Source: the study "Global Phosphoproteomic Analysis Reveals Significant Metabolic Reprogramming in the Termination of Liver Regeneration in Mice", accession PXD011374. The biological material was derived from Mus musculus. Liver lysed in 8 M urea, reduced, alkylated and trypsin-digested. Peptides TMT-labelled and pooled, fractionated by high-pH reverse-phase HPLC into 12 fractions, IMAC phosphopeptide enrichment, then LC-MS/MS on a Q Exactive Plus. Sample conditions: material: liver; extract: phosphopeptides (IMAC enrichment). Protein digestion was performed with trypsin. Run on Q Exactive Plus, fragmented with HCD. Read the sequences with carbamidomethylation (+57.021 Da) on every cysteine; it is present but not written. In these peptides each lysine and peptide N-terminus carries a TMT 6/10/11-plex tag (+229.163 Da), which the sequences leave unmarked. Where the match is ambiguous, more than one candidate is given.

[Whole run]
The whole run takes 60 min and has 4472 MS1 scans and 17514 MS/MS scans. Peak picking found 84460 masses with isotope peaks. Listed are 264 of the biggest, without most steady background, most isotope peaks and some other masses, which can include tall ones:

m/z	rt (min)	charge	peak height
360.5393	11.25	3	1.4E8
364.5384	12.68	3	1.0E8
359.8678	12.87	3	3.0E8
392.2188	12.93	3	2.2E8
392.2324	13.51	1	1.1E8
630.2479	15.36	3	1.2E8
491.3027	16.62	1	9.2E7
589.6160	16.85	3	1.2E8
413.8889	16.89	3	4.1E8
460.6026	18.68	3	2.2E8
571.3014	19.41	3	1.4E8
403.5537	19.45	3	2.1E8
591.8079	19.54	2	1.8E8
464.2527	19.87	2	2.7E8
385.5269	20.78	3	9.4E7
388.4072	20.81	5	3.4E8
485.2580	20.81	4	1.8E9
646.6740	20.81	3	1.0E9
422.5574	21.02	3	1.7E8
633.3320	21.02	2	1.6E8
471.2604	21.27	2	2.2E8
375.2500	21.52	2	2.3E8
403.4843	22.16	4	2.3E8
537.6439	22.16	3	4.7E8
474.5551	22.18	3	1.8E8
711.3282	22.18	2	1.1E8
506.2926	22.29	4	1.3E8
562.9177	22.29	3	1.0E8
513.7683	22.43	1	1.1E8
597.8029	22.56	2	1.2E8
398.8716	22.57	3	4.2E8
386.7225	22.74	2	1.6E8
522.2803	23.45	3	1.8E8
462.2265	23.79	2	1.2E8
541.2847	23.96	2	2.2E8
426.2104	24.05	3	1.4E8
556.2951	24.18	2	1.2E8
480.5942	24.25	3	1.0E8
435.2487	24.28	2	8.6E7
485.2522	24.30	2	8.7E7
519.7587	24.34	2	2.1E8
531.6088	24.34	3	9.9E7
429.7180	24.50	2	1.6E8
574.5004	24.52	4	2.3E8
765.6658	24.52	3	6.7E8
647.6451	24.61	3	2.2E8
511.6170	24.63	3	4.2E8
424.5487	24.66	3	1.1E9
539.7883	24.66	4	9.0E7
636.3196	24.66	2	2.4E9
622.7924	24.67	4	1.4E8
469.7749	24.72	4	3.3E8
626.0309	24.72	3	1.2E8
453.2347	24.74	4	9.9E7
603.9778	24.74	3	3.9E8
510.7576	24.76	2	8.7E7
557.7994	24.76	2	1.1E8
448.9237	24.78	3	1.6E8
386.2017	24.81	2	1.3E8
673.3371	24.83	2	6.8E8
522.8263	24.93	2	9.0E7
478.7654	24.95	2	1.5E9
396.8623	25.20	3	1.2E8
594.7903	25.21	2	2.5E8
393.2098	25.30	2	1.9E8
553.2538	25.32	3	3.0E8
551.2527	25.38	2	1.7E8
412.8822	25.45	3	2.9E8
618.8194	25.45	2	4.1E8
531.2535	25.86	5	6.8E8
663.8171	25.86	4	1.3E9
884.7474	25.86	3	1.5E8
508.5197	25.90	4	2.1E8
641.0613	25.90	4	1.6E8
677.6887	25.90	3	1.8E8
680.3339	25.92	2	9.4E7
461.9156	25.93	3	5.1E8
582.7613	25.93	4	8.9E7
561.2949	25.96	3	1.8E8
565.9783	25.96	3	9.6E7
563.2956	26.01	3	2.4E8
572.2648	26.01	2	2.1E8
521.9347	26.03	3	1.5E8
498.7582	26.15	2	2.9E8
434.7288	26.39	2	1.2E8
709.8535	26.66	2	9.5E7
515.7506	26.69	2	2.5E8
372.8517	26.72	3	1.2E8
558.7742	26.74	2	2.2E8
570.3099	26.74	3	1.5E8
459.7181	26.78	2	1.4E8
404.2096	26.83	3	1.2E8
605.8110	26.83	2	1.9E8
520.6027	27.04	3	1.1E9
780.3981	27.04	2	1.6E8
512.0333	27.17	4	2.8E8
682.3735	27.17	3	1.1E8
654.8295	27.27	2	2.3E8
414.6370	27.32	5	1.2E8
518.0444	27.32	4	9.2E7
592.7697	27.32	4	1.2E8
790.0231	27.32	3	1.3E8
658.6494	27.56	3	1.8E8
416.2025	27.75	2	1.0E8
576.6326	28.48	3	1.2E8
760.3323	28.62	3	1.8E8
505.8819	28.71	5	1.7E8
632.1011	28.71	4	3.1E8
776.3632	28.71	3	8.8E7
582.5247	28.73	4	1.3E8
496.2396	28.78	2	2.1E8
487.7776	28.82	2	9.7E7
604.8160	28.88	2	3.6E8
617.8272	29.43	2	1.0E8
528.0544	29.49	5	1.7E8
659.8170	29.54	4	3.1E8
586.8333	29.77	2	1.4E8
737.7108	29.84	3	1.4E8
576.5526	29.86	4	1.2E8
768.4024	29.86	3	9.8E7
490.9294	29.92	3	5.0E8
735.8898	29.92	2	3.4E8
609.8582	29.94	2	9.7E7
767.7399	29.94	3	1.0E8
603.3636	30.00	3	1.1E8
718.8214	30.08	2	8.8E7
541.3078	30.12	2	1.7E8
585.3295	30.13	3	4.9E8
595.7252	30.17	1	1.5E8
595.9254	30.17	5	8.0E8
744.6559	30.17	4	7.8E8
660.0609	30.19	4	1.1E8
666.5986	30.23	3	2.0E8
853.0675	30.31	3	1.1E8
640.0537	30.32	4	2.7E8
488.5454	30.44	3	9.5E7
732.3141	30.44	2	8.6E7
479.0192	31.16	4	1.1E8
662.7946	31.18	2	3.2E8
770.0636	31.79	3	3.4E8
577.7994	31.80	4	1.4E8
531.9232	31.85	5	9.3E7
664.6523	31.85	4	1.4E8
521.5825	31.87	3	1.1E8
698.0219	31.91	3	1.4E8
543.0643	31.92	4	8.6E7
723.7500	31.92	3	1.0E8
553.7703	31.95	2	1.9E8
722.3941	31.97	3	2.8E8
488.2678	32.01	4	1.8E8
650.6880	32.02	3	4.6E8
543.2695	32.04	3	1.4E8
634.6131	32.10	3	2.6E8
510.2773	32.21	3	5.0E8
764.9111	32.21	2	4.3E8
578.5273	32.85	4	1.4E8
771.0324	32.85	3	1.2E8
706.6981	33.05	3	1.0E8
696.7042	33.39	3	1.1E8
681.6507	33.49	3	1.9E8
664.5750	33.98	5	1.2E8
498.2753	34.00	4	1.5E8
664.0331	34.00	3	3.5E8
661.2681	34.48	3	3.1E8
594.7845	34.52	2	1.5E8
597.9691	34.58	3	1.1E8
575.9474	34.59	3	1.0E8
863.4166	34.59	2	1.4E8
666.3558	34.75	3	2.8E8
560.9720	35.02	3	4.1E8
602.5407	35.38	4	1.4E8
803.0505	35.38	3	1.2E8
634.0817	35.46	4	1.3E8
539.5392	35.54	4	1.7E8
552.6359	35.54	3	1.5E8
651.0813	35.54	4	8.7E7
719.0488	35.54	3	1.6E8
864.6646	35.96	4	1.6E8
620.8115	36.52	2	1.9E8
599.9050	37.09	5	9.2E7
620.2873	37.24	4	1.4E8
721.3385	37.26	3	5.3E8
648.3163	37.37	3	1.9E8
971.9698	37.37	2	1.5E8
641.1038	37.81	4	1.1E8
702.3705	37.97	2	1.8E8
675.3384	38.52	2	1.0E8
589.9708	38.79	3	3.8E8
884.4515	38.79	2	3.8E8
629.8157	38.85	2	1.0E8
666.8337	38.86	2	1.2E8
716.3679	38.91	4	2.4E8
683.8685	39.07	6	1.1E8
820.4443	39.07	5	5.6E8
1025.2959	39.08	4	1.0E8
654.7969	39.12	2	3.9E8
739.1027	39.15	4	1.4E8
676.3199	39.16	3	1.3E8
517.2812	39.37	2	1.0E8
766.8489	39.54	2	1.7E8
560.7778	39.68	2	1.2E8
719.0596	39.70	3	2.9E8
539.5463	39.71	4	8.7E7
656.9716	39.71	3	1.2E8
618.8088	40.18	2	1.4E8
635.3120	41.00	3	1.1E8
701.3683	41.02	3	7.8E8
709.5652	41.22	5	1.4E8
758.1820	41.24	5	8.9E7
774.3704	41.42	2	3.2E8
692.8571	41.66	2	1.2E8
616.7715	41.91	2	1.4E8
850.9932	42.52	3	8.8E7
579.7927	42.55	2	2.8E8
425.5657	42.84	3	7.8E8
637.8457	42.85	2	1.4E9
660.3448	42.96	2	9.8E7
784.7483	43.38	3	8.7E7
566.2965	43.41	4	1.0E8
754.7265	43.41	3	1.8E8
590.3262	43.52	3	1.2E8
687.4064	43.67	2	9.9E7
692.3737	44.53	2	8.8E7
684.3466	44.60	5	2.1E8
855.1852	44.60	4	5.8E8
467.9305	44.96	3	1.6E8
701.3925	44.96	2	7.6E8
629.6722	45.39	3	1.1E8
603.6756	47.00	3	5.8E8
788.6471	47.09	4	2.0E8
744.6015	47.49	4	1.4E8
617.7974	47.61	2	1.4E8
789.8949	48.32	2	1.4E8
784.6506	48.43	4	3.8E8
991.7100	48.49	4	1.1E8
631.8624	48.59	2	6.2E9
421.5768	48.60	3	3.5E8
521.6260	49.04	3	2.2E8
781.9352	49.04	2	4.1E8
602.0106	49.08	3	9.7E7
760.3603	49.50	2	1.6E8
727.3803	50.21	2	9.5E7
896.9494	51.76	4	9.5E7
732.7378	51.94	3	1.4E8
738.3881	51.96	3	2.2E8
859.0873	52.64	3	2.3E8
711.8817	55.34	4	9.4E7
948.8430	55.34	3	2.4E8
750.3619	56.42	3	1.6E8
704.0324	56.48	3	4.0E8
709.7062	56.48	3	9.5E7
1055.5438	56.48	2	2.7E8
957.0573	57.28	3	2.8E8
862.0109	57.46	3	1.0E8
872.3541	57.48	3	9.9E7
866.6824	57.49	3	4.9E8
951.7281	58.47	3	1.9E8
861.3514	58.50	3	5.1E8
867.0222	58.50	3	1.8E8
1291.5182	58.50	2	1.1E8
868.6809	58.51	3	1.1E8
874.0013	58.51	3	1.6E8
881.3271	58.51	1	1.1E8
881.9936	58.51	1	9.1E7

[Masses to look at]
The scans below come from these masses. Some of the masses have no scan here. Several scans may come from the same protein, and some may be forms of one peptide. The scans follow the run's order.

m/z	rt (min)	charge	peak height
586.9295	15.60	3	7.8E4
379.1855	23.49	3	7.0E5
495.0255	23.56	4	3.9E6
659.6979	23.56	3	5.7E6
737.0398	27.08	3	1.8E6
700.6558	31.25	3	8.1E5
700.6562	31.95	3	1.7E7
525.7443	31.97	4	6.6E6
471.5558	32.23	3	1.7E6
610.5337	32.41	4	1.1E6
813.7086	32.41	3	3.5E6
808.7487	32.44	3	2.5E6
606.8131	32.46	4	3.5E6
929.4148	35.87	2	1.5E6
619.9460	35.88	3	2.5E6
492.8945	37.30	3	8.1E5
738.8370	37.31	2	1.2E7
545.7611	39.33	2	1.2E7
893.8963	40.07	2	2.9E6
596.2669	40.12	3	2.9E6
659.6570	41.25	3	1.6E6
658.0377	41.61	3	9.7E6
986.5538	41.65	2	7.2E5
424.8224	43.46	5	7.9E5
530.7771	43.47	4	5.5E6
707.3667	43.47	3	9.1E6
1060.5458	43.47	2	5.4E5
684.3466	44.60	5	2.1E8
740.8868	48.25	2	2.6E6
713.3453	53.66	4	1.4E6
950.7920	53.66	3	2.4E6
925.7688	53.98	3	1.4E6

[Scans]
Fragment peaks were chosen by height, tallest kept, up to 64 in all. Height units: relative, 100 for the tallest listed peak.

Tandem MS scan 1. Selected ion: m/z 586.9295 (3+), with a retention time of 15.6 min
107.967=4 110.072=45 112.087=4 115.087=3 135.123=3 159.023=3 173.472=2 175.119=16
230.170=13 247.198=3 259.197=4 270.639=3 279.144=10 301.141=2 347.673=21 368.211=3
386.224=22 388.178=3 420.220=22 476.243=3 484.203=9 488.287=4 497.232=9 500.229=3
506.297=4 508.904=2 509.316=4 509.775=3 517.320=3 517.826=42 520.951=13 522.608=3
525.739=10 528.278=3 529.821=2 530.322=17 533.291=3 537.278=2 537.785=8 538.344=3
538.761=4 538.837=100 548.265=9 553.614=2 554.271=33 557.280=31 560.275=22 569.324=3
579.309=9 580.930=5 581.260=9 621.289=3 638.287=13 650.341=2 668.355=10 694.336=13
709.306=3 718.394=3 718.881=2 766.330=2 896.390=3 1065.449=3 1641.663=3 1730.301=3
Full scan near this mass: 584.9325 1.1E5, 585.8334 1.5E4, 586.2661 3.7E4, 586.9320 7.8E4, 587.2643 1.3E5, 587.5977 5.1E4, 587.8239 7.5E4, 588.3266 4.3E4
Peak identities: y1 = 175.119 | y4 = 420.220 | y5 = 557.280 | y5^2 = 279.144 | y6 = 694.336 | y6^2 = 347.673 | y8 = 896.390 | y9^2 = 497.232 | y10^2 = 525.739 | b2 = 484.203 | b3 = 581.260 | b4 = 638.287 | b5 = 709.306 | b6 = 766.330 | b9 = 1065.449 | b2-H3PO4 = 386.224 | b6-H3PO4 = 668.355 | b11-H3PO4^2 = 621.289 | precursor-H3PO4^3 = 554.271 | precursor-H2O^3 = 580.930 | immonium H = 110.072 | immonium R-NH3 = 112.087 | whole tag = 230.170
Leading candidate: SS[Phospho]PGAGPSDHHSASR - 0.85; alternatively S[Phospho]SPGAGPSDHHSASR - 0.10

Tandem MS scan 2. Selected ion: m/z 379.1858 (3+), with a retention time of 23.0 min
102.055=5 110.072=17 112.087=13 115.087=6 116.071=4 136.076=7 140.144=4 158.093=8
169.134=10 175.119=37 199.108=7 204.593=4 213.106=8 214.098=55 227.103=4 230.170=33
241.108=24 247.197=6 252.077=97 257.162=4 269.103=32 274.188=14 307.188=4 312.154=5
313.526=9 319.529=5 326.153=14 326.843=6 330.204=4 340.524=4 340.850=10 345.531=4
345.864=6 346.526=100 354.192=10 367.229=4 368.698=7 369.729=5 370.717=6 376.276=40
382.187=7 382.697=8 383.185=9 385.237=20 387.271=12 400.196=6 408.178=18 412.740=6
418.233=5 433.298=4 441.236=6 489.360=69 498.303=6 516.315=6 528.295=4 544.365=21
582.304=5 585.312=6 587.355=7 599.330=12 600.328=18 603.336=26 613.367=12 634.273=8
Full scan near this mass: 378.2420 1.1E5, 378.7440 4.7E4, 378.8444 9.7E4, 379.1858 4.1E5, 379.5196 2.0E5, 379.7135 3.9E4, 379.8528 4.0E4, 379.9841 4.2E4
Peak identities: none
Leading candidate: unidentified

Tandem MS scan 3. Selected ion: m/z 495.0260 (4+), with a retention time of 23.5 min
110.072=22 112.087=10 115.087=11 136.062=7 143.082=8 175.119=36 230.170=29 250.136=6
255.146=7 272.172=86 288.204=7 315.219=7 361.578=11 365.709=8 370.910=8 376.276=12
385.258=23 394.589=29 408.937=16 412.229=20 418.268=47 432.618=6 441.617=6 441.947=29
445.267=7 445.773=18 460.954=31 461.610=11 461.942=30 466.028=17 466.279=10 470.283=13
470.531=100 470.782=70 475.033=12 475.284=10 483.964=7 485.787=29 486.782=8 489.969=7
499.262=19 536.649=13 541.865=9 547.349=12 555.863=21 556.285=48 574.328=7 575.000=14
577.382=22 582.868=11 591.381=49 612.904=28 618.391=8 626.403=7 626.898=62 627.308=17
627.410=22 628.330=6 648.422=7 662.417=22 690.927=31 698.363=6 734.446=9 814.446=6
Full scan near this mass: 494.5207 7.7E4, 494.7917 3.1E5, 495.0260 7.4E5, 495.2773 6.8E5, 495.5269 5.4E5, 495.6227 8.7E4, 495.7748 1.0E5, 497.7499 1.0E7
Peak identities: y1 = 175.119 | y2 = 272.172 | b7^2 = 555.863 | b7^3 = 370.910 | b8^2 = 591.381 | b8^3 = 394.589 | b9^2 = 626.898 | b9^3 = 418.268 | b10^2 = 662.417 | b10^3 = 441.947 | b11^2 = 690.927 | b11^3 = 460.954 | b12^2 = 734.446 | b12^3 = 489.969 | y2-NH3 = 255.146 | y4-H3PO4 = 412.229 | y5-H3PO4 = 499.262 | y5-H3PO4^2 = 250.136 | y6-H3PO4 = 556.285 | y8-H3PO4 = 698.363 | b7-NH3^2 = 547.349 | b8-NH3^2 = 582.868 | b9-NH3^2 = 618.391 | precursor-H3PO4^4 = 470.531 | internal-AA-CO = 115.087 | internal-AA = 143.082 | immonium R-NH3 = 112.087 | whole tag = 230.170 | precursor-H3PO4^4+i = 470.782
Leading candidate: GKRPAAAAAAGSAS[Phospho]PR - 0.99

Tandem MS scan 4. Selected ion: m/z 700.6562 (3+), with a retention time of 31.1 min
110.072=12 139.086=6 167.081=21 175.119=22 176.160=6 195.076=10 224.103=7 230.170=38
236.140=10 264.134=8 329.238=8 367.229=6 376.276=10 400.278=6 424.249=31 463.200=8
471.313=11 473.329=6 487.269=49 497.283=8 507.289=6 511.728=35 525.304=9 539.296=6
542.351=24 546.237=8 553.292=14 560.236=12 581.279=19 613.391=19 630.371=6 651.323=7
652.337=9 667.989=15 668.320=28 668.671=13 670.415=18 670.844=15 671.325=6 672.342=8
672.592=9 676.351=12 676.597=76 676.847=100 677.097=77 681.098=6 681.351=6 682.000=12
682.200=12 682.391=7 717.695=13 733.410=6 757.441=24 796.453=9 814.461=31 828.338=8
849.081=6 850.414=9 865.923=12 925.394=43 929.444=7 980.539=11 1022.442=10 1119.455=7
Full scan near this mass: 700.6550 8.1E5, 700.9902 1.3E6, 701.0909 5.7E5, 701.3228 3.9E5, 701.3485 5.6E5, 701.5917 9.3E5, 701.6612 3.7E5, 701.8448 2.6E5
Peak identities: y1 = 175.119 | y5 = 581.279 | y7 = 828.338 | y8 = 925.394 | y8^2 = 463.200 | y9 = 1022.442 | y9^2 = 511.728 | b1 = 329.238 | b2 = 400.278 | b3 = 471.313 | b4 = 542.351 | b5 = 613.391 | b6 = 670.415 | b7 = 757.441 | b8 = 814.461 | y10-H3PO4^2 = 546.237 | b8-H2O = 796.453 | b10-H3PO4 = 980.539 | precursor-H3PO4^3 = 667.989 | immonium H = 110.072 | whole tag = 230.170 | precursor-H3PO4^3+i = 668.320
Leading candidate: VAAAAGSGPS[Phospho]PPCSPGHDR - 0.99

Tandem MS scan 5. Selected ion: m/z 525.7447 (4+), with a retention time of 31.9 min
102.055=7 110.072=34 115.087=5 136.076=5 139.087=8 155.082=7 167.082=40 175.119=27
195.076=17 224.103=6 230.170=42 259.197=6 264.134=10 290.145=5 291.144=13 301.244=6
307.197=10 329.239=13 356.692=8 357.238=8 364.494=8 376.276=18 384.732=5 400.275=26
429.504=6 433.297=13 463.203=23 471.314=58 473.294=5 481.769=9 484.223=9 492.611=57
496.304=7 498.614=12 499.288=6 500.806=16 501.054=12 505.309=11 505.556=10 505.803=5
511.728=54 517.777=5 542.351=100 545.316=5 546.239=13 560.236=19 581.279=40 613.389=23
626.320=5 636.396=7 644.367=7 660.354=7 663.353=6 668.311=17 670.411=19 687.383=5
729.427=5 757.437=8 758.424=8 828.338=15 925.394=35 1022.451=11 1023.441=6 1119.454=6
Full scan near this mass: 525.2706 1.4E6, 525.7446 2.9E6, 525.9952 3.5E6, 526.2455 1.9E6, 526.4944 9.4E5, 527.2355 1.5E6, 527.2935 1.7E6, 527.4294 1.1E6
Same neutral mass as scan 4, in a different charge state. Shared peaks include scan 4's b7, y1, y5, y7, y8, y8^2, y9 and y9^2.
Peak identities: y1 = 175.119 | y2 = 290.145 | y4 = 484.223 | y5 = 581.279 | y5^2 = 291.144 | y6 = 668.311 | y7 = 828.338 | y8 = 925.394 | y8^2 = 463.203 | y9 = 1022.451 | y9^2 = 511.728 | y11^3 = 429.504 | b1 = 329.239 | b2 = 400.275 | b3 = 471.314 | b4 = 542.351 | b5 = 613.389 | b6 = 670.411 | b7 = 757.437 | y10-H3PO4^2 = 546.239 | a1 = 301.244 | internal-GP = 155.082 | immonium H = 110.072 | whole tag = 230.170
Leading candidate: VAAAAGSGPS[Phospho]PPCSPGHDR - 0.99

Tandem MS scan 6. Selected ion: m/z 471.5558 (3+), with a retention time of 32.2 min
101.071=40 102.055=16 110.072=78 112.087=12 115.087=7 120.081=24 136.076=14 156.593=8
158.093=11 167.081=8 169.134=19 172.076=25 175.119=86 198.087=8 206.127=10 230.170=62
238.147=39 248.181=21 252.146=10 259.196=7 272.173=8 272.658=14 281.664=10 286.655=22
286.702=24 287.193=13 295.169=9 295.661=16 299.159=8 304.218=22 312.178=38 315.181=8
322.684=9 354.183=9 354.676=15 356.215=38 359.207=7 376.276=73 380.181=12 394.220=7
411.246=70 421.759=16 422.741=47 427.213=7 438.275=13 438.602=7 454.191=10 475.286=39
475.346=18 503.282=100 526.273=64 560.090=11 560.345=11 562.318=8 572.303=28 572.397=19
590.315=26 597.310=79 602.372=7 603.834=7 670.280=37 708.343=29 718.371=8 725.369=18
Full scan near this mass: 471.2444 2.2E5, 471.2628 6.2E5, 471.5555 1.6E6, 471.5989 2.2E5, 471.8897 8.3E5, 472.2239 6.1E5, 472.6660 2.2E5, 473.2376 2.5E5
Peak identities: y1 = 175.119 | y2 = 312.178 | y2^2 = 156.593 | y3 = 411.246 | y3^2 = 206.127 | y4 = 526.273 | y5 = 597.310 | y5^2 = 299.159 | y6 = 725.369 | b1 = 287.193 | b2 = 454.191 | y1-NH3 = 158.093 | y3-NH3 = 394.220 | y6-NH3 = 708.343 | y6-H2O^2 = 354.183 | y6-NH3^2 = 354.676 | b2-H3PO4 = 356.215 | b3-H3PO4 = 503.282 | b4-H3PO4 = 590.315 | b4-H2O = 670.280 | b5-H3PO4 = 718.371 | a1 = 259.196 | immonium Q = 101.071 | immonium H = 110.072 | immonium R-NH3 = 112.087 | immonium F = 120.081 | whole tag = 230.170
Leading candidate: GS[Phospho]FSQADVHR - 0.99

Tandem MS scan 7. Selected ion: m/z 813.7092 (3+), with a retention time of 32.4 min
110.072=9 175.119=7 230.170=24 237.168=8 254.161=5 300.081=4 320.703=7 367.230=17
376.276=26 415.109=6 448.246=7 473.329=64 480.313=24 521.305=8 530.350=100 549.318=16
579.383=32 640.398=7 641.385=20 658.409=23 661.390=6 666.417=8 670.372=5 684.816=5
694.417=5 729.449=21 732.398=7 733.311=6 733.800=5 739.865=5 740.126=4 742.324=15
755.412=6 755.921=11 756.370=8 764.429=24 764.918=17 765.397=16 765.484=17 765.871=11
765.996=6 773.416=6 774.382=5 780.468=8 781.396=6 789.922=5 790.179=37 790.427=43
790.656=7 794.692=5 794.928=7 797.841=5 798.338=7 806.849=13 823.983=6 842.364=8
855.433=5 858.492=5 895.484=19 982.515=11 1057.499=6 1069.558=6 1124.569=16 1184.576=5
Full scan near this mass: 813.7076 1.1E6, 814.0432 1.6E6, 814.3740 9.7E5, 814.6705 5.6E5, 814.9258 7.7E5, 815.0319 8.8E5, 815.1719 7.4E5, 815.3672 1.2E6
Peak identities: y1 = 376.276 | y2 = 473.329 | y2^2 = 237.168 | y3 = 530.350 | y4 = 658.409 | y5 = 729.449 | y6 = 858.492 | b1 = 367.230 | b2 = 480.313 | b3 = 579.383 | b4 = 666.417 | b6 = 895.484 | b6^2 = 448.246 | b7 = 982.515 | b8 = 1069.558 | b9 = 1184.576 | b11^2 = 733.800 | y4-H2O = 640.398 | y4-NH3 = 641.385 | b11-H3PO4^2 = 684.816 | b12-H3PO4^2 = 742.324 | b13-H3PO4^2 = 806.849 | b14-H3PO4^2 = 842.364 | immonium H = 110.072 | whole tag = 230.170
Leading candidate: HIVSNDSSDS[Phospho]DDEAQGPK - 0.95

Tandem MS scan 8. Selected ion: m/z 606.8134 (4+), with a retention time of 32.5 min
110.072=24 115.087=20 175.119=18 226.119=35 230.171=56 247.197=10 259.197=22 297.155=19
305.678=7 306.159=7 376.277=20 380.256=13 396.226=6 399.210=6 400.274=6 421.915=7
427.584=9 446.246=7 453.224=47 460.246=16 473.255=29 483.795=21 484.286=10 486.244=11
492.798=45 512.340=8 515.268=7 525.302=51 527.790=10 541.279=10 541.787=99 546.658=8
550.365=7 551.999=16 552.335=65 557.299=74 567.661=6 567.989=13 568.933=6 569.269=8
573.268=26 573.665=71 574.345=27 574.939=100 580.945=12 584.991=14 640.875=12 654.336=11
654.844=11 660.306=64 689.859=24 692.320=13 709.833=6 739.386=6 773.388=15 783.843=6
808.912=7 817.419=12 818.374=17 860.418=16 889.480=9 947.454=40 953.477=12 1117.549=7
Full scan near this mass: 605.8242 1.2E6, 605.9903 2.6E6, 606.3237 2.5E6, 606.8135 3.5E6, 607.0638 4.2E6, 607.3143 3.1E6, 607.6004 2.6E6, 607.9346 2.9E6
Peak identities: y1 = 175.119 | y3 = 399.210 | y4 = 486.244 | y5 = 573.268 | y6 = 660.306 | y7 = 773.388 | y8 = 860.418 | y9 = 947.454 | y11 = 1117.549 | b6^2 = 541.787 | b8^2 = 654.336 | b9^2 = 689.859 | b10^2 = 739.386 | b3-H3PO4 = 473.255 | b6-H3PO4^2 = 492.798 | b9-H3PO4^2 = 640.875 | b12-H2O^2 = 817.419 | internal-PQA = 297.155 | internal-PQAV = 396.226 | internal-PGK = 512.340 | immonium H = 110.072 | whole tag = 230.171 | b8^2+i = 654.844
Leading candidate: SSS[Phospho]PGKPQAVSSLSSSHSR - 0.55; alternatively SS[Phospho]SPGKPQAVSSLSSSHSR - 0.25; alternatively S[Phospho]SSPGKPQAVSSLSSSHSR - 0.15

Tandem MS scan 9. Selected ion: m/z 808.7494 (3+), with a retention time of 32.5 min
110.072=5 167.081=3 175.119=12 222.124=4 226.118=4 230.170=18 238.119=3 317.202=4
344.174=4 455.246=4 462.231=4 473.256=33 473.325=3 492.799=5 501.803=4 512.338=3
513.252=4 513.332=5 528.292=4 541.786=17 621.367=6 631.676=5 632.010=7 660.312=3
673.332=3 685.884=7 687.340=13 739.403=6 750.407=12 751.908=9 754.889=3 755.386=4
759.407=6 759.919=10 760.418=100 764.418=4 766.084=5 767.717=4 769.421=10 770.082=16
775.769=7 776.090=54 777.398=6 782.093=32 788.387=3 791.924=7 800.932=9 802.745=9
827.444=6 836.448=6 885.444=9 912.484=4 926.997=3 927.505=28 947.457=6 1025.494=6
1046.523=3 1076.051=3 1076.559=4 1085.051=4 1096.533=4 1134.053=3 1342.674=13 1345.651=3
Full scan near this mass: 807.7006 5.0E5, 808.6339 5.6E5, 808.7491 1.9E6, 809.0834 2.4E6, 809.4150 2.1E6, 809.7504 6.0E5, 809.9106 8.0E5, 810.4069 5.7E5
Peak identities: y1 = 175.119 | y6 = 660.312 | y9 = 947.457 | y10 = 1046.523 | y13 = 1342.674 | y16^2 = 927.505 | b1 = 317.202 | b6^2 = 541.786 | y7-H2O = 755.386 | b3-H3PO4 = 473.256 | b6-H3PO4^2 = 492.799 | precursor-H3PO4^3 = 776.090 | precursor-H2O^3 = 802.745 | internal-PGK = 512.338 | immonium H = 110.072 | whole tag = 230.170
Leading candidate: SSS[Phospho]PGKPQAVSSLSSSHSR - 0.80; alternatively SS[Phospho]SPGKPQAVSSLSSSHSR - 0.05

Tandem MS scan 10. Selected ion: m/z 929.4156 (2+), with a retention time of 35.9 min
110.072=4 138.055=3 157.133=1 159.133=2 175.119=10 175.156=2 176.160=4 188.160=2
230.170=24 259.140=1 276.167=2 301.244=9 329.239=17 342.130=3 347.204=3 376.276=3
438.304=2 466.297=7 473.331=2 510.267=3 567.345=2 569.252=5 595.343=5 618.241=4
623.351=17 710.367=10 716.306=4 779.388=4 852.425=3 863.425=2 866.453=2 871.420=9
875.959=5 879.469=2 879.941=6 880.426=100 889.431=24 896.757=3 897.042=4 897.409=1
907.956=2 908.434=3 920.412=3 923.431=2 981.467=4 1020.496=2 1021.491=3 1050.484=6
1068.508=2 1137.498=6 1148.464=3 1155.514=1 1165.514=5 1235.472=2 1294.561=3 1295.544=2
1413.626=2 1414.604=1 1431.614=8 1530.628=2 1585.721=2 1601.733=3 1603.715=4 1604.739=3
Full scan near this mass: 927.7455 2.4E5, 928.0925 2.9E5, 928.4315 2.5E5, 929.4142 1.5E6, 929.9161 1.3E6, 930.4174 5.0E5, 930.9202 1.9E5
Peak identities: y1 = 175.119 | y2 = 276.167 | y3 = 347.204 | y4 = 510.267 | y5 = 623.351 | y7 = 852.425 | y8 = 981.467 | y9 = 1148.464 | b1 = 329.239 | b2 = 466.297 | b3 = 595.343 | b4 = 710.367 | b8 = 1235.472 | b8^2 = 618.241 | y2-NH3 = 259.140 | y9-H3PO4 = 1050.484 | y10-H3PO4 = 1165.514 | y11-H3PO4 = 1294.561 | y12-H3PO4 = 1431.614 | y12-H3PO4^2 = 716.306 | b5-H3PO4 = 779.388 | b6-H3PO4 = 908.434 | b8-H3PO4 = 1137.498 | b8-H3PO4^2 = 569.252 | b12-H3PO4 = 1585.721 | a1 = 301.244 | a2 = 438.304 | a3 = 567.345 | precursor-H3PO4^2 = 880.426 | precursor-H2O^2 = 920.412 | immonium H = 110.072 | whole tag = 230.170
Leading candidate: VHEDS[Phospho]ENDLYATR - 0.99

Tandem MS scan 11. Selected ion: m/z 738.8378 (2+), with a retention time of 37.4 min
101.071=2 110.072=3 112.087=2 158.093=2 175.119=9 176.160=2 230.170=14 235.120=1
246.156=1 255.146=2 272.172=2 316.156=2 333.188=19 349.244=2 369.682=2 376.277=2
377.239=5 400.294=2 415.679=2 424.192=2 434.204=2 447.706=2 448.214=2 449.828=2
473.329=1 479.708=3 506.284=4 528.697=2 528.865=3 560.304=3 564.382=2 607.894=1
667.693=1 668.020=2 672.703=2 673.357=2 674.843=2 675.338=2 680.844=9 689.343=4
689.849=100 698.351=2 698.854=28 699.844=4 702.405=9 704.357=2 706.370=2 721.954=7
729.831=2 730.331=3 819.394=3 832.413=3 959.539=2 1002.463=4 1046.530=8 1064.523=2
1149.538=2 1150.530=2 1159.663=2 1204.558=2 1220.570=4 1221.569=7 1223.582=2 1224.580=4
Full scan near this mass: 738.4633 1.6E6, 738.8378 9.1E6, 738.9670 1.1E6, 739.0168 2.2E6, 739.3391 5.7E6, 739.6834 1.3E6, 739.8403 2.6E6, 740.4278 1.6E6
Peak identities: y1 = 175.119 | y2 = 246.156 | y3 = 333.188 | y4 = 448.214 | y6 = 675.338 | y8 = 819.394 | b1 = 377.239 | y1-NH3 = 158.093 | y11-H3PO4 = 1002.463 | b4-H3PO4 = 560.304 | b6-H3PO4 = 704.357 | b7-H3PO4 = 832.413 | a1 = 349.244 | precursor-H3PO4^2 = 689.849 | precursor-H2O^2 = 729.831 | precursor-NH3^2 = 730.331 | immonium Q = 101.071 | immonium R-NH3 = 112.087 | whole tag = 230.170
Leading candidate: FGGS[Phospho]GSQVDSAR - 0.95

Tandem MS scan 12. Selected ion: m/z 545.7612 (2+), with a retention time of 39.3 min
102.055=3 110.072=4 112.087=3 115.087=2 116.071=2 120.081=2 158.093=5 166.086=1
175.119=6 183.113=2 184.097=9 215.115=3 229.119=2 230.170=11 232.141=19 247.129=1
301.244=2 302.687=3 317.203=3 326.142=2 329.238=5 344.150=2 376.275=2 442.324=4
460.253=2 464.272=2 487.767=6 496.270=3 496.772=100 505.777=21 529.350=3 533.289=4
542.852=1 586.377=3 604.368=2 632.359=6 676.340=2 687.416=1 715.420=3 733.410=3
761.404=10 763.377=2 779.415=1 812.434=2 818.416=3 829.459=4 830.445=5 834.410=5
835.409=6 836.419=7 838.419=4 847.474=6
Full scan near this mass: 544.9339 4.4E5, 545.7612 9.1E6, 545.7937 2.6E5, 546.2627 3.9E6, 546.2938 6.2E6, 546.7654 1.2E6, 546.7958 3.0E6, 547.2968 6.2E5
Peak identities: y1 = 175.119 | y2 = 232.141 | y4 = 460.253 | b1 = 317.203 | b2 = 464.272 | y1-NH3 = 158.093 | y2-NH3 = 215.115 | y6-H3PO4 = 676.340 | b3-H3PO4 = 533.289 | b4-H3PO4 = 632.359 | b5-H3PO4 = 761.404 | precursor-H3PO4^2 = 496.772 | internal-VE = 229.119 | immonium E = 102.055 | immonium R-NH3 = 112.087 | immonium F = 120.081 | whole tag = 230.170
Leading candidate: SFS[Phospho]VEGR - 0.99

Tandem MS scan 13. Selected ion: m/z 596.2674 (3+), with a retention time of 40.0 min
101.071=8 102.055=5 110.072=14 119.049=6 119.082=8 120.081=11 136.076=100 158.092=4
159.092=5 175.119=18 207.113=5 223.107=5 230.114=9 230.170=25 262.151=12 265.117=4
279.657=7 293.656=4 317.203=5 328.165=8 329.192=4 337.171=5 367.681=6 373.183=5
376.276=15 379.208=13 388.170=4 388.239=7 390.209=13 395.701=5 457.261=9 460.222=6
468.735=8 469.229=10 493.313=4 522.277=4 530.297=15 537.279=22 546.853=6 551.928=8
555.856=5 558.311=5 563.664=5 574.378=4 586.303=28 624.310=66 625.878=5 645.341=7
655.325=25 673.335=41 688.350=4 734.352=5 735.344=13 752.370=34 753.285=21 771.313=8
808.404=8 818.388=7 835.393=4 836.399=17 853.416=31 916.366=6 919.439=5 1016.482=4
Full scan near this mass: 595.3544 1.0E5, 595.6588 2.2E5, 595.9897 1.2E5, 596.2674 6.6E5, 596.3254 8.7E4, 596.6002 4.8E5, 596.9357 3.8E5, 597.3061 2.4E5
Peak identities: y1 = 175.119 | y2 = 262.151 | y3 = 390.209 | y4 = 537.279 | y5 = 624.310 | y6 = 752.370 | y7 = 853.416 | y8 = 1016.482 | b1 = 317.203 | b2 = 388.239 | b5 = 771.313 | y1-NH3 = 158.092 | y3-NH3 = 373.183 | y6-H2O = 734.352 | y6-NH3 = 735.344 | y6-H2O^2 = 367.681 | b3-H3PO4 = 457.261 | b4-H3PO4 = 586.303 | b5-H3PO4 = 673.335 | b6-H3PO4 = 836.399 | b6-H2O = 916.366 | internal-TQ = 230.114 | internal-YT = 265.117 | immonium Q = 101.071 | immonium E = 102.055 | immonium F = 120.081 | immonium Y = 136.076 | whole tag = 230.170
Leading candidate: SAS[Phospho]ESYTQSFQSR - 0.98

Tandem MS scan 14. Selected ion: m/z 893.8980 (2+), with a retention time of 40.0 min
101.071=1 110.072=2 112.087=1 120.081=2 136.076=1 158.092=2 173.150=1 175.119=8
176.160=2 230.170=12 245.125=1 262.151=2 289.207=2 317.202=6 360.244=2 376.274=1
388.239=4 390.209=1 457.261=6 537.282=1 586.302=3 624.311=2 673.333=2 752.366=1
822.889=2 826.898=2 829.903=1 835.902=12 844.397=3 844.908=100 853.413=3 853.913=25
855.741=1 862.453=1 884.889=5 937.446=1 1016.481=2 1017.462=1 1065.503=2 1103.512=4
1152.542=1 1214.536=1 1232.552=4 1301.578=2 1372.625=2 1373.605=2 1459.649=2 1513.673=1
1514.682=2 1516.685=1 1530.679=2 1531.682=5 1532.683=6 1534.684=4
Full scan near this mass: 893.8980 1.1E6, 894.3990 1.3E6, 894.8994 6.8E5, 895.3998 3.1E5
Same neutral mass as scan 13, at another charge and at about the same time. The peaks in common include scan 13's y1, y2, y3, y4, y5, y6, y7 and y8.
Peak identities: y1 = 175.119 | y2 = 262.151 | y3 = 390.209 | y4 = 537.282 | y5 = 624.311 | y6 = 752.366 | y7 = 853.413 | y8 = 1016.481 | y9 = 1103.512 | y10 = 1232.552 | b1 = 317.202 | b2 = 388.239 | y1-NH3 = 158.092 | y2-NH3 = 245.125 | y10-H2O = 1214.536 | y11-H3PO4 = 1301.578 | y12-H3PO4 = 1372.625 | b3-H3PO4 = 457.261 | b4-H3PO4 = 586.302 | b5-H3PO4 = 673.333 | b7-H3PO4 = 937.446 | b8-H3PO4 = 1065.503 | b9-H3PO4 = 1152.542 | b12-H3PO4 = 1514.682 | a1 = 289.207 | a2 = 360.244 | precursor-H3PO4^2 = 844.908 | precursor-H2O^2 = 884.889 | immonium Q = 101.071 | immonium R-NH3 = 112.087 | immonium F = 120.081 | immonium Y = 136.076 | whole tag = 230.170
Leading candidate: SAS[Phospho]ESYTQSFQSR - 0.99

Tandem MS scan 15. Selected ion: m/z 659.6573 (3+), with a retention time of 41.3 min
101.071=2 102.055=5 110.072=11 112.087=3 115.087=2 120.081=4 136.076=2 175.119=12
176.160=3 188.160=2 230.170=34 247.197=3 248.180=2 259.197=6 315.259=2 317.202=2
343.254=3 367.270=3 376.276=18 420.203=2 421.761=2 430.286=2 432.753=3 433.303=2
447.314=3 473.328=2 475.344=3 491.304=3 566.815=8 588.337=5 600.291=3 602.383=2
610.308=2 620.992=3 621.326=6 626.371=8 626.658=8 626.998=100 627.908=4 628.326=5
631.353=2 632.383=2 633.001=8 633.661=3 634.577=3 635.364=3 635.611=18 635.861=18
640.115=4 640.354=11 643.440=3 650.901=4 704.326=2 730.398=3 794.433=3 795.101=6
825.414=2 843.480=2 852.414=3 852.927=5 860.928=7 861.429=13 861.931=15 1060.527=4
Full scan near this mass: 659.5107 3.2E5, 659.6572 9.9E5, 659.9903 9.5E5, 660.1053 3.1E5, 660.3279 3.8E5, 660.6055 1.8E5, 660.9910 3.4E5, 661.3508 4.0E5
Peak identities: y1 = 175.119 | y3 = 420.203 | b1 = 317.202 | b4 = 704.326 | b6^2 = 566.815 | b7^2 = 640.354 | y5-H3PO4 = 600.291 | y8-H3PO4^2 = 588.337 | b9-H3PO4^2 = 730.398 | precursor-H3PO4^3 = 626.998 | internal-KFP = 602.383 | immonium E = 102.055 | immonium R-NH3 = 112.087 | immonium F = 120.081 | whole tag = 230.170
Leading candidate: SEEEAKFPT[Phospho]MNR - 0.99

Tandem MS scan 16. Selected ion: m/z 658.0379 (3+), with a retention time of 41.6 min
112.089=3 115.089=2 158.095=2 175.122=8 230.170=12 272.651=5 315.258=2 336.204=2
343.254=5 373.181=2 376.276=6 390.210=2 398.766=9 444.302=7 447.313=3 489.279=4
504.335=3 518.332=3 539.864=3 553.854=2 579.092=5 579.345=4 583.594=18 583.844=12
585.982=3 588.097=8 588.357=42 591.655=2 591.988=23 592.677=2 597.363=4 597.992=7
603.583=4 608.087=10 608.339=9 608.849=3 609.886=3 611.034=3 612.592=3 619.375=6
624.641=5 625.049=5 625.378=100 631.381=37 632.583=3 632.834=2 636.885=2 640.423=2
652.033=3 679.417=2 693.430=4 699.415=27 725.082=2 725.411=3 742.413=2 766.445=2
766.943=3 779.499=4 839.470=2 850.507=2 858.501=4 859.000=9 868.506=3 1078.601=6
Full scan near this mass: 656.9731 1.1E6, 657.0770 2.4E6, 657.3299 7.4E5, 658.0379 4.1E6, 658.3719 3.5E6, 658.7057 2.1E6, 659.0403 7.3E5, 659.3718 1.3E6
Peak identities: y1 = 175.122 | y4 = 390.210 | y5 = 489.279 | y7 = 699.415 | b1 = 343.254 | b2 = 444.302 | b4 = 640.423 | b5^2 = 398.766 | b8^2 = 518.332 | b9^2 = 553.854 | b12^2 = 742.413 | y1-NH3 = 158.095 | y4-NH3 = 373.181 | y9-H3PO4 = 839.470 | y12-H3PO4 = 1078.601 | y16-H3PO4^2 = 766.445 | b5-NH3 = 779.499 | b10-H3PO4^2 = 588.357 | b11-H3PO4^2 = 636.885 | b12-H3PO4^2 = 693.430 | b16-H3PO4^2 = 850.507 | a1 = 315.258 | precursor-H3PO4^3 = 625.378 | precursor-H2O^3 = 652.033 | whole tag = 230.170 | y16-H3PO4^2+i = 766.943
Leading candidate: LTPVRPAAAS[Phospho]PIVSGAR - 0.99

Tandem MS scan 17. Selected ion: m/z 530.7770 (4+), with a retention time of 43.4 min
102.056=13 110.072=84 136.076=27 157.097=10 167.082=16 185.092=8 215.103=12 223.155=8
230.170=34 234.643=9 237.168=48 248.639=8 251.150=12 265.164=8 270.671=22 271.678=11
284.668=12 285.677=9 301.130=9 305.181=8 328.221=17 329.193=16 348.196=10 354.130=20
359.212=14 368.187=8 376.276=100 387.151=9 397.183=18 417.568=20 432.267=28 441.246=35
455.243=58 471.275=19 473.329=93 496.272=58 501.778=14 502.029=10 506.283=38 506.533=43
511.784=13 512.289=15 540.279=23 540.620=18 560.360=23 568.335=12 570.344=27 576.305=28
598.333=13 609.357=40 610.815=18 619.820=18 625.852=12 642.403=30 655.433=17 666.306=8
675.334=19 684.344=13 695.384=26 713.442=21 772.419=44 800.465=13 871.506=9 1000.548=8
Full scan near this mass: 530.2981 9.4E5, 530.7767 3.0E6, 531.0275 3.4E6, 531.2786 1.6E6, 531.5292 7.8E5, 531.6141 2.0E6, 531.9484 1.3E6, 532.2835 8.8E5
Peak identities: y1 = 376.276 | y2 = 473.329 | y2^2 = 237.168 | b1 = 359.212 | b2 = 496.272 | b2^2 = 248.639 | b3 = 609.357 | b3^2 = 305.181 | b4 = 772.419 | b5^2 = 455.243 | b6^2 = 511.784 | b7^2 = 576.305 | b8^2 = 619.820 | b9^2 = 684.344 | y3-H3PO4^2 = 271.678 | y4-H3PO4 = 655.433 | y4-H3PO4^2 = 328.221 | y6-H3PO4 = 871.506 | y7-H3PO4 = 1000.548 | y9-H3PO4^2 = 625.852 | b8-H2O^2 = 610.815 | b9-H2O^2 = 675.334 | precursor-H3PO4^4 = 506.283 | internal-HL-CO = 223.155 | internal-HL = 251.150 | internal-YH = 301.130 | immonium E = 102.056 | immonium H = 110.072 | immonium Y = 136.076 | whole tag = 230.170 | precursor-H3PO4^4+i = 506.533 | b6^2+i = 512.289
Leading candidate: EHLYHLESELS[Phospho]PK - 0.99

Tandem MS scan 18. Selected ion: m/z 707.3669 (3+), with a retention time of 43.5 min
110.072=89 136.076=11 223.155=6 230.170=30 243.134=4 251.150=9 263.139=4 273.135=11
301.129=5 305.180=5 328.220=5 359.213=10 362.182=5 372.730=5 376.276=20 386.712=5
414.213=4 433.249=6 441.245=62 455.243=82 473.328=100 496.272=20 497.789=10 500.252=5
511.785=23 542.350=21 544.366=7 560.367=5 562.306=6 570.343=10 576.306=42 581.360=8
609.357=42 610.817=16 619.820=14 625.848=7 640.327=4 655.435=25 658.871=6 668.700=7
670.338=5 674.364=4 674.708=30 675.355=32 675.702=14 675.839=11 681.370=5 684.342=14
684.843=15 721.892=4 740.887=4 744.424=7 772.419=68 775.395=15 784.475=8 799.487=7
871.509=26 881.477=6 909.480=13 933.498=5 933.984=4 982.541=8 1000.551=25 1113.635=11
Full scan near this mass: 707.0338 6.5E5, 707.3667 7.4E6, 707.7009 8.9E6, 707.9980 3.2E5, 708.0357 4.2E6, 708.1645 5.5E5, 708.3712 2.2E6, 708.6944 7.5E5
Same neutral mass as scan 17, in a different charge state and at about the same time. Shared peaks include scan 17's b4, b5^2, b6^2, b7^2, b8^2, b9^2, y1 and y2.
Peak identities: y1 = 376.276 | y2 = 473.328 | y3 = 640.327 | b1 = 359.213 | b2 = 496.272 | b3 = 609.357 | b3^2 = 305.180 | b4 = 772.419 | b4^2 = 386.712 | b5 = 909.480 | b5^2 = 455.243 | b6^2 = 511.785 | b7^2 = 576.306 | b8^2 = 619.820 | b9^2 = 684.342 | b10^2 = 740.887 | y3-H3PO4 = 542.350 | y4-H3PO4 = 655.435 | y4-H3PO4^2 = 328.220 | y5-H3PO4 = 784.475 | y6-H3PO4 = 871.509 | y7-H3PO4 = 1000.551 | y8-H3PO4 = 1113.635 | y9-H3PO4^2 = 625.848 | b8-H2O^2 = 610.817 | b11-H3PO4^2 = 775.395 | a3 = 581.360 | a4 = 744.424 | precursor-H3PO4^3 = 674.708 | internal-HL-CO = 223.155 | internal-LE = 243.134 | internal-HL = 251.150 | internal-YH-CO = 273.135 | internal-YH = 301.129 | internal-HLY = 414.213 | immonium H = 110.072 | immonium Y = 136.076 | whole tag = 230.170 | b9^2+i = 684.843
Leading candidate: EHLYHLESELS[Phospho]PK - 0.99

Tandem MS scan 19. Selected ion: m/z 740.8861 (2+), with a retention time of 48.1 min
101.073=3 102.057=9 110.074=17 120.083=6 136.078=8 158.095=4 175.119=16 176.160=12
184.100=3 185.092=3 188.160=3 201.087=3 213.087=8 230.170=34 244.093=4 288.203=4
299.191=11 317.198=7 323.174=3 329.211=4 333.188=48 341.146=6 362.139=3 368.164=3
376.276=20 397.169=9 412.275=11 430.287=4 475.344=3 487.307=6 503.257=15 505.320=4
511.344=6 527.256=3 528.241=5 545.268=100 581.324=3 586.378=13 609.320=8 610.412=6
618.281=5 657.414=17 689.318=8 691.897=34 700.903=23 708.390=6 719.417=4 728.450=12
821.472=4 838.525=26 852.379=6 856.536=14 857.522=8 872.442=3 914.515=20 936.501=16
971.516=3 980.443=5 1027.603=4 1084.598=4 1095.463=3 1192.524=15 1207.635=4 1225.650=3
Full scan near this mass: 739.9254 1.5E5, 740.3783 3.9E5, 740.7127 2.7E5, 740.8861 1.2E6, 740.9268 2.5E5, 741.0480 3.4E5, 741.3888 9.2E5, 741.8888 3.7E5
Peak identities: y1 = 175.119 | y3 = 333.188 | y5 = 545.268 | y8 = 872.442 | y9 = 971.516 | y10 = 1084.598 | b1 = 397.169 | b3 = 609.320 | b4 = 708.390 | b5 = 821.472 | b6 = 936.501 | y1-NH3 = 158.095 | y5-H2O = 527.256 | y5-NH3 = 528.241 | b2-H3PO4 = 412.275 | b3-H3PO4 = 511.344 | b4-H3PO4 = 610.412 | b6-H3PO4 = 838.525 | a3 = 581.324 | precursor-H3PO4^2 = 691.897 | internal-DP-CO = 185.092 | internal-DP = 213.087 | whole tag = 230.170
Leading candidate: S[Phospho]IVVIDPDTGR - 0.99

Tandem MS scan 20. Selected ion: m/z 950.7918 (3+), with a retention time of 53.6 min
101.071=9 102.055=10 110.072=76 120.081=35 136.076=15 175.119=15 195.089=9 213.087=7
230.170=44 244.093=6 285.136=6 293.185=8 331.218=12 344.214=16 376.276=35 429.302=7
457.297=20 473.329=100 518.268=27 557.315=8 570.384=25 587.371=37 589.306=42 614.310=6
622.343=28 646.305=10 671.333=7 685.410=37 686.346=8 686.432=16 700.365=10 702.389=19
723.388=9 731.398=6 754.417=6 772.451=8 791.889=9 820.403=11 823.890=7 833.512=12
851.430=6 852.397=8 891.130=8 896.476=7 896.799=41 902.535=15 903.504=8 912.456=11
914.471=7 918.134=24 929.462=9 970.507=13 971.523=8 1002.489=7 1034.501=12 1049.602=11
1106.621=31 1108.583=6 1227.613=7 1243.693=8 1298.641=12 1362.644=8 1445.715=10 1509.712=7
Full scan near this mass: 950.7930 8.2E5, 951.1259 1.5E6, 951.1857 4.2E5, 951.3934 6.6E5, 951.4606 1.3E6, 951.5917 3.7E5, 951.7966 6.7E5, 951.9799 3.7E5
Peak identities: y1 = 376.276 | y2 = 473.329 | y3 = 587.371 | y5 = 833.512 | y9^2 = 671.333 | b1 = 344.214 | b2 = 457.297 | b3 = 570.384 | b4 = 685.410 | b7 = 1034.501 | b10 = 1362.644 | b11 = 1509.712 | b12^2 = 823.890 | b13^2 = 852.397 | y6-H3PO4 = 902.535 | y7-H3PO4 = 1049.602 | y8-H3PO4 = 1106.621 | y9-H3PO4^2 = 622.343 | y11-H3PO4^2 = 731.398 | b7-CH4SO = 970.507 | b9-CH4SO = 1227.613 | b10-CH4SO = 1298.641 | b11-CH4SO = 1445.715 | a2 = 429.302 | precursor-H3PO4^3 = 918.134 | precursor-CH4SO^3 = 929.462 | internal-HG = 195.089 | internal-DQ = 244.093 | internal-FH = 285.136 | immonium Q = 101.071 | immonium E = 102.055 | immonium H = 110.072 | immonium F = 120.081 | whole tag = 230.170
Leading candidate: NLIDSM[Oxidation]DQEAFHGFS[Phospho]FVNPK - 0.99

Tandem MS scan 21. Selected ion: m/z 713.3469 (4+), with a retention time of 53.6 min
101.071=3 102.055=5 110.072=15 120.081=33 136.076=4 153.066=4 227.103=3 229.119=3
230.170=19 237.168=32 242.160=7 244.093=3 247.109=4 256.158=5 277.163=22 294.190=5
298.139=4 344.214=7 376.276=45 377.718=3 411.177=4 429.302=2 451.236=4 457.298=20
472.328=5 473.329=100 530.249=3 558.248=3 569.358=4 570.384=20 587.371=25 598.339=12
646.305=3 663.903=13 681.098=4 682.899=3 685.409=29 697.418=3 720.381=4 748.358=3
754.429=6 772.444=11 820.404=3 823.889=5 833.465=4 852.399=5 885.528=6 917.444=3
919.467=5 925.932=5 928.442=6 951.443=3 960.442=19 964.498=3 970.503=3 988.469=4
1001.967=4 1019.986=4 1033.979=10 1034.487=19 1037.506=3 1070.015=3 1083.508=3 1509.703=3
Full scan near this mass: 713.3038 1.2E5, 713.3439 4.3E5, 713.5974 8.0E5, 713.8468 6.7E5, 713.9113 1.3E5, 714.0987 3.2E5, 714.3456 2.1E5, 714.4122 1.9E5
Same neutral mass as scan 20, at another charge and at about the same time. Shared peaks include that scan's b3, b4, b11, b12^2, b13^2, y1, y2 and y3.
Peak identities: y1 = 376.276 | y2 = 473.329 | y2^2 = 237.168 | y3 = 587.371 | y3^2 = 294.190 | b1 = 344.214 | b2 = 457.298 | b3 = 570.384 | b4 = 685.409 | b5 = 772.444 | b11 = 1509.703 | b12^2 = 823.889 | b13^2 = 852.399 | b14^2 = 925.932 | y3-H2O = 569.358 | b5-H2O = 754.429 | b7-CH4SO = 970.503 | b15-H3PO4^2 = 960.442 | b16-H3PO4^2 = 1033.979 | b17-H3PO4^2 = 1083.508 | a2 = 429.302 | internal-ID = 229.119 | internal-DQ = 244.093 | immonium Q = 101.071 | immonium E = 102.055 | immonium H = 110.072 | immonium F = 120.081 | whole tag = 230.170 | b16-H3PO4^2+i = 1034.487
Leading candidate: NLIDSM[Oxidation]DQEAFHGFS[Phospho]FVNPK - 0.99

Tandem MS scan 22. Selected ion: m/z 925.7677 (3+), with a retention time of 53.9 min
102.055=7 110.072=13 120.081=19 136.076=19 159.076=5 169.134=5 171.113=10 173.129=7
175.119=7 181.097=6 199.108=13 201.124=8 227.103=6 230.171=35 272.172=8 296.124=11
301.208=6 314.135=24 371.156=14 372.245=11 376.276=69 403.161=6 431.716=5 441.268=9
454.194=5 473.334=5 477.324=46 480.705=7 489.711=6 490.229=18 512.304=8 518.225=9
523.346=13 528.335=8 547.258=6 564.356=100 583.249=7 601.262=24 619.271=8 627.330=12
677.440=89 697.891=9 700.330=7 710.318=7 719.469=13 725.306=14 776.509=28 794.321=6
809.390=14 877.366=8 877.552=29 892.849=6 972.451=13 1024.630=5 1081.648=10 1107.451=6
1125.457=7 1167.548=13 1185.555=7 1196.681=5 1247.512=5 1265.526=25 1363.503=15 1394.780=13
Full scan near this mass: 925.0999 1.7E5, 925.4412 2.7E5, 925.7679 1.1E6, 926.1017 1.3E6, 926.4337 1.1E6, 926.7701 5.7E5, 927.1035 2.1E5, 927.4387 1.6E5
Peak identities: y1 = 376.276 | y2 = 477.324 | y3 = 564.356 | y4 = 677.440 | y5 = 776.509 | y6 = 877.552 | y7 = 1024.630 | y8 = 1081.648 | y9 = 1196.681 | y11 = 1394.780 | y11^2 = 697.891 | b1 = 301.208 | b2 = 372.245 | b5 = 725.306 | b3-H3PO4 = 441.268 | b4-H3PO4 = 512.304 | b5-H3PO4 = 627.330 | b11-H2O = 1363.503 | internal-GT = 159.076 | internal-TP-CO = 171.113 | internal-TV-CO = 173.129 | internal-TP-H2O = 181.097 | internal-TP = 199.108 | internal-TV = 201.124 | internal-PTD-H2O = 296.124 | internal-PTD = 314.135 | internal-PTDG = 371.156 | internal-PTDGF = 518.225 | internal-PTDGFT = 619.271 | immonium E = 102.055 | immonium F = 120.081 | whole tag = 230.171
Leading candidate: AAS[Phospho]ADS[Phospho]TTEGTPTDGFTVLSTK - 0.75; alternatively AAS[Phospho]ADST[Phospho]TEGTPTDGFTVLSTK - 0.10; alternatively AAS[Phospho]ADSTT[Phospho]EGTPTDGFTVLSTK - 0.10

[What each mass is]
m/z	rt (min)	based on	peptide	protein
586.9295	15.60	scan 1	SS[Phospho]PGAGPSDHHSASR (site uncertain)	Kdm2a
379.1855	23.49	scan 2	unknown	-
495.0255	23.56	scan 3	GKRPAAAAAAGSAS[Phospho]PR	Wrnip1
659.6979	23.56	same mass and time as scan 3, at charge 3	GKRPAAAAAAGSAS[Phospho]PR	Wrnip1
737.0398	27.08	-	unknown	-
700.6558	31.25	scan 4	VAAAAGSGPS[Phospho]PPCSPGHDR	Pi4k2a
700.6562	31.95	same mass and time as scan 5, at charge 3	VAAAAGSGPS[Phospho]PPCSPGHDR	Pi4k2a
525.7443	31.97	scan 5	VAAAAGSGPS[Phospho]PPCSPGHDR	Pi4k2a
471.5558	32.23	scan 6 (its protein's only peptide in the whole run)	GS[Phospho]FSQADVHR	Rela (rests on one peptide)
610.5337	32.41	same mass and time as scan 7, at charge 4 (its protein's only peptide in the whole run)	HIVSNDSSDS[Phospho]DDEAQGPK	Pla2g4a (rests on one peptide)
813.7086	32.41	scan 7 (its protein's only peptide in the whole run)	HIVSNDSSDS[Phospho]DDEAQGPK	Pla2g4a (rests on one peptide)
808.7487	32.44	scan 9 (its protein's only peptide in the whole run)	SSS[Phospho]PGKPQAVSSLSSSHSR (site uncertain)	Aff4 (rests on one peptide)
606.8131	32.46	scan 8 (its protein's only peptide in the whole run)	SSS[Phospho]PGKPQAVSSLSSSHSR (site uncertain)	Aff4 (rests on one peptide)
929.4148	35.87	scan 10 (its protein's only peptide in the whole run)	VHEDS[Phospho]ENDLYATR	Clic5 (rests on one peptide)
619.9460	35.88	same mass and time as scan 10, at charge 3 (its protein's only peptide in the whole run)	VHEDS[Phospho]ENDLYATR	Clic5 (rests on one peptide)
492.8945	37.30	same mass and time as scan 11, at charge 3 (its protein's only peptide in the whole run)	FGGS[Phospho]GSQVDSAR	Psmd2 (rests on one peptide)
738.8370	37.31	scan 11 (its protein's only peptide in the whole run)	FGGS[Phospho]GSQVDSAR	Psmd2 (rests on one peptide)
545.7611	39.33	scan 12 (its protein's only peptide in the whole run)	SFS[Phospho]VEGR	Fgd5 (rests on one peptide)
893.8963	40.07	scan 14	SAS[Phospho]ESYTQSFQSR	Pi4k2a
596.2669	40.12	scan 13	SAS[Phospho]ESYTQSFQSR	Pi4k2a
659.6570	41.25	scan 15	SEEEAKFPT[Phospho]MNR	Prkcd
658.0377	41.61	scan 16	LTPVRPAAAS[Phospho]PIVSGAR	Kdm2a
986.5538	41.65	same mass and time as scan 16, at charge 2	LTPVRPAAAS[Phospho]PIVSGAR	Kdm2a
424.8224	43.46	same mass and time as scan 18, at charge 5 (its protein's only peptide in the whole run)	EHLYHLESELS[Phospho]PK	Myg1 (rests on one peptide)
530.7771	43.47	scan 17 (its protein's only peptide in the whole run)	EHLYHLESELS[Phospho]PK	Myg1 (rests on one peptide)
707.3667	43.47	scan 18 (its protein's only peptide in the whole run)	EHLYHLESELS[Phospho]PK	Myg1 (rests on one peptide)
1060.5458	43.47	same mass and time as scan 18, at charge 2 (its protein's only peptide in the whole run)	EHLYHLESELS[Phospho]PK	Myg1 (rests on one peptide)
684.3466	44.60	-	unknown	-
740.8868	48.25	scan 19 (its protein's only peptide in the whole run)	S[Phospho]IVVIDPDTGR	Ppl (rests on one peptide)
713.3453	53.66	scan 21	NLIDSM[Oxidation]DQEAFHGFS[Phospho]FVNPK	Prkcd
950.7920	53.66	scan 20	NLIDSM[Oxidation]DQEAFHGFS[Phospho]FVNPK	Prkcd
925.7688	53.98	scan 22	AAS[Phospho]ADS[Phospho]TTEGTPTDGFTVLSTK (site uncertain)	Macroh2a1

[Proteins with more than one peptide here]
- Scans 1 and 16: 2 peptides of Lysine-specific demethylase 2A (Kdm2a, P59997). These scans cover residues 549-565 and 739-753 of its 1161 residues.
- Scans 4, 5, 13 and 14: 2 peptides of Phosphatidylinositol 4-kinase type 2-alpha (Pi4k2a, Q2TBE6). These scans cover residues 38-56 and 460-472 of its 479 residues.
- Scans 15, 20 and 21: 2 peptides of Protein kinase C delta type (Prkcd, P28867). These scans cover residues 133-144 and 648-667 of its 674 residues.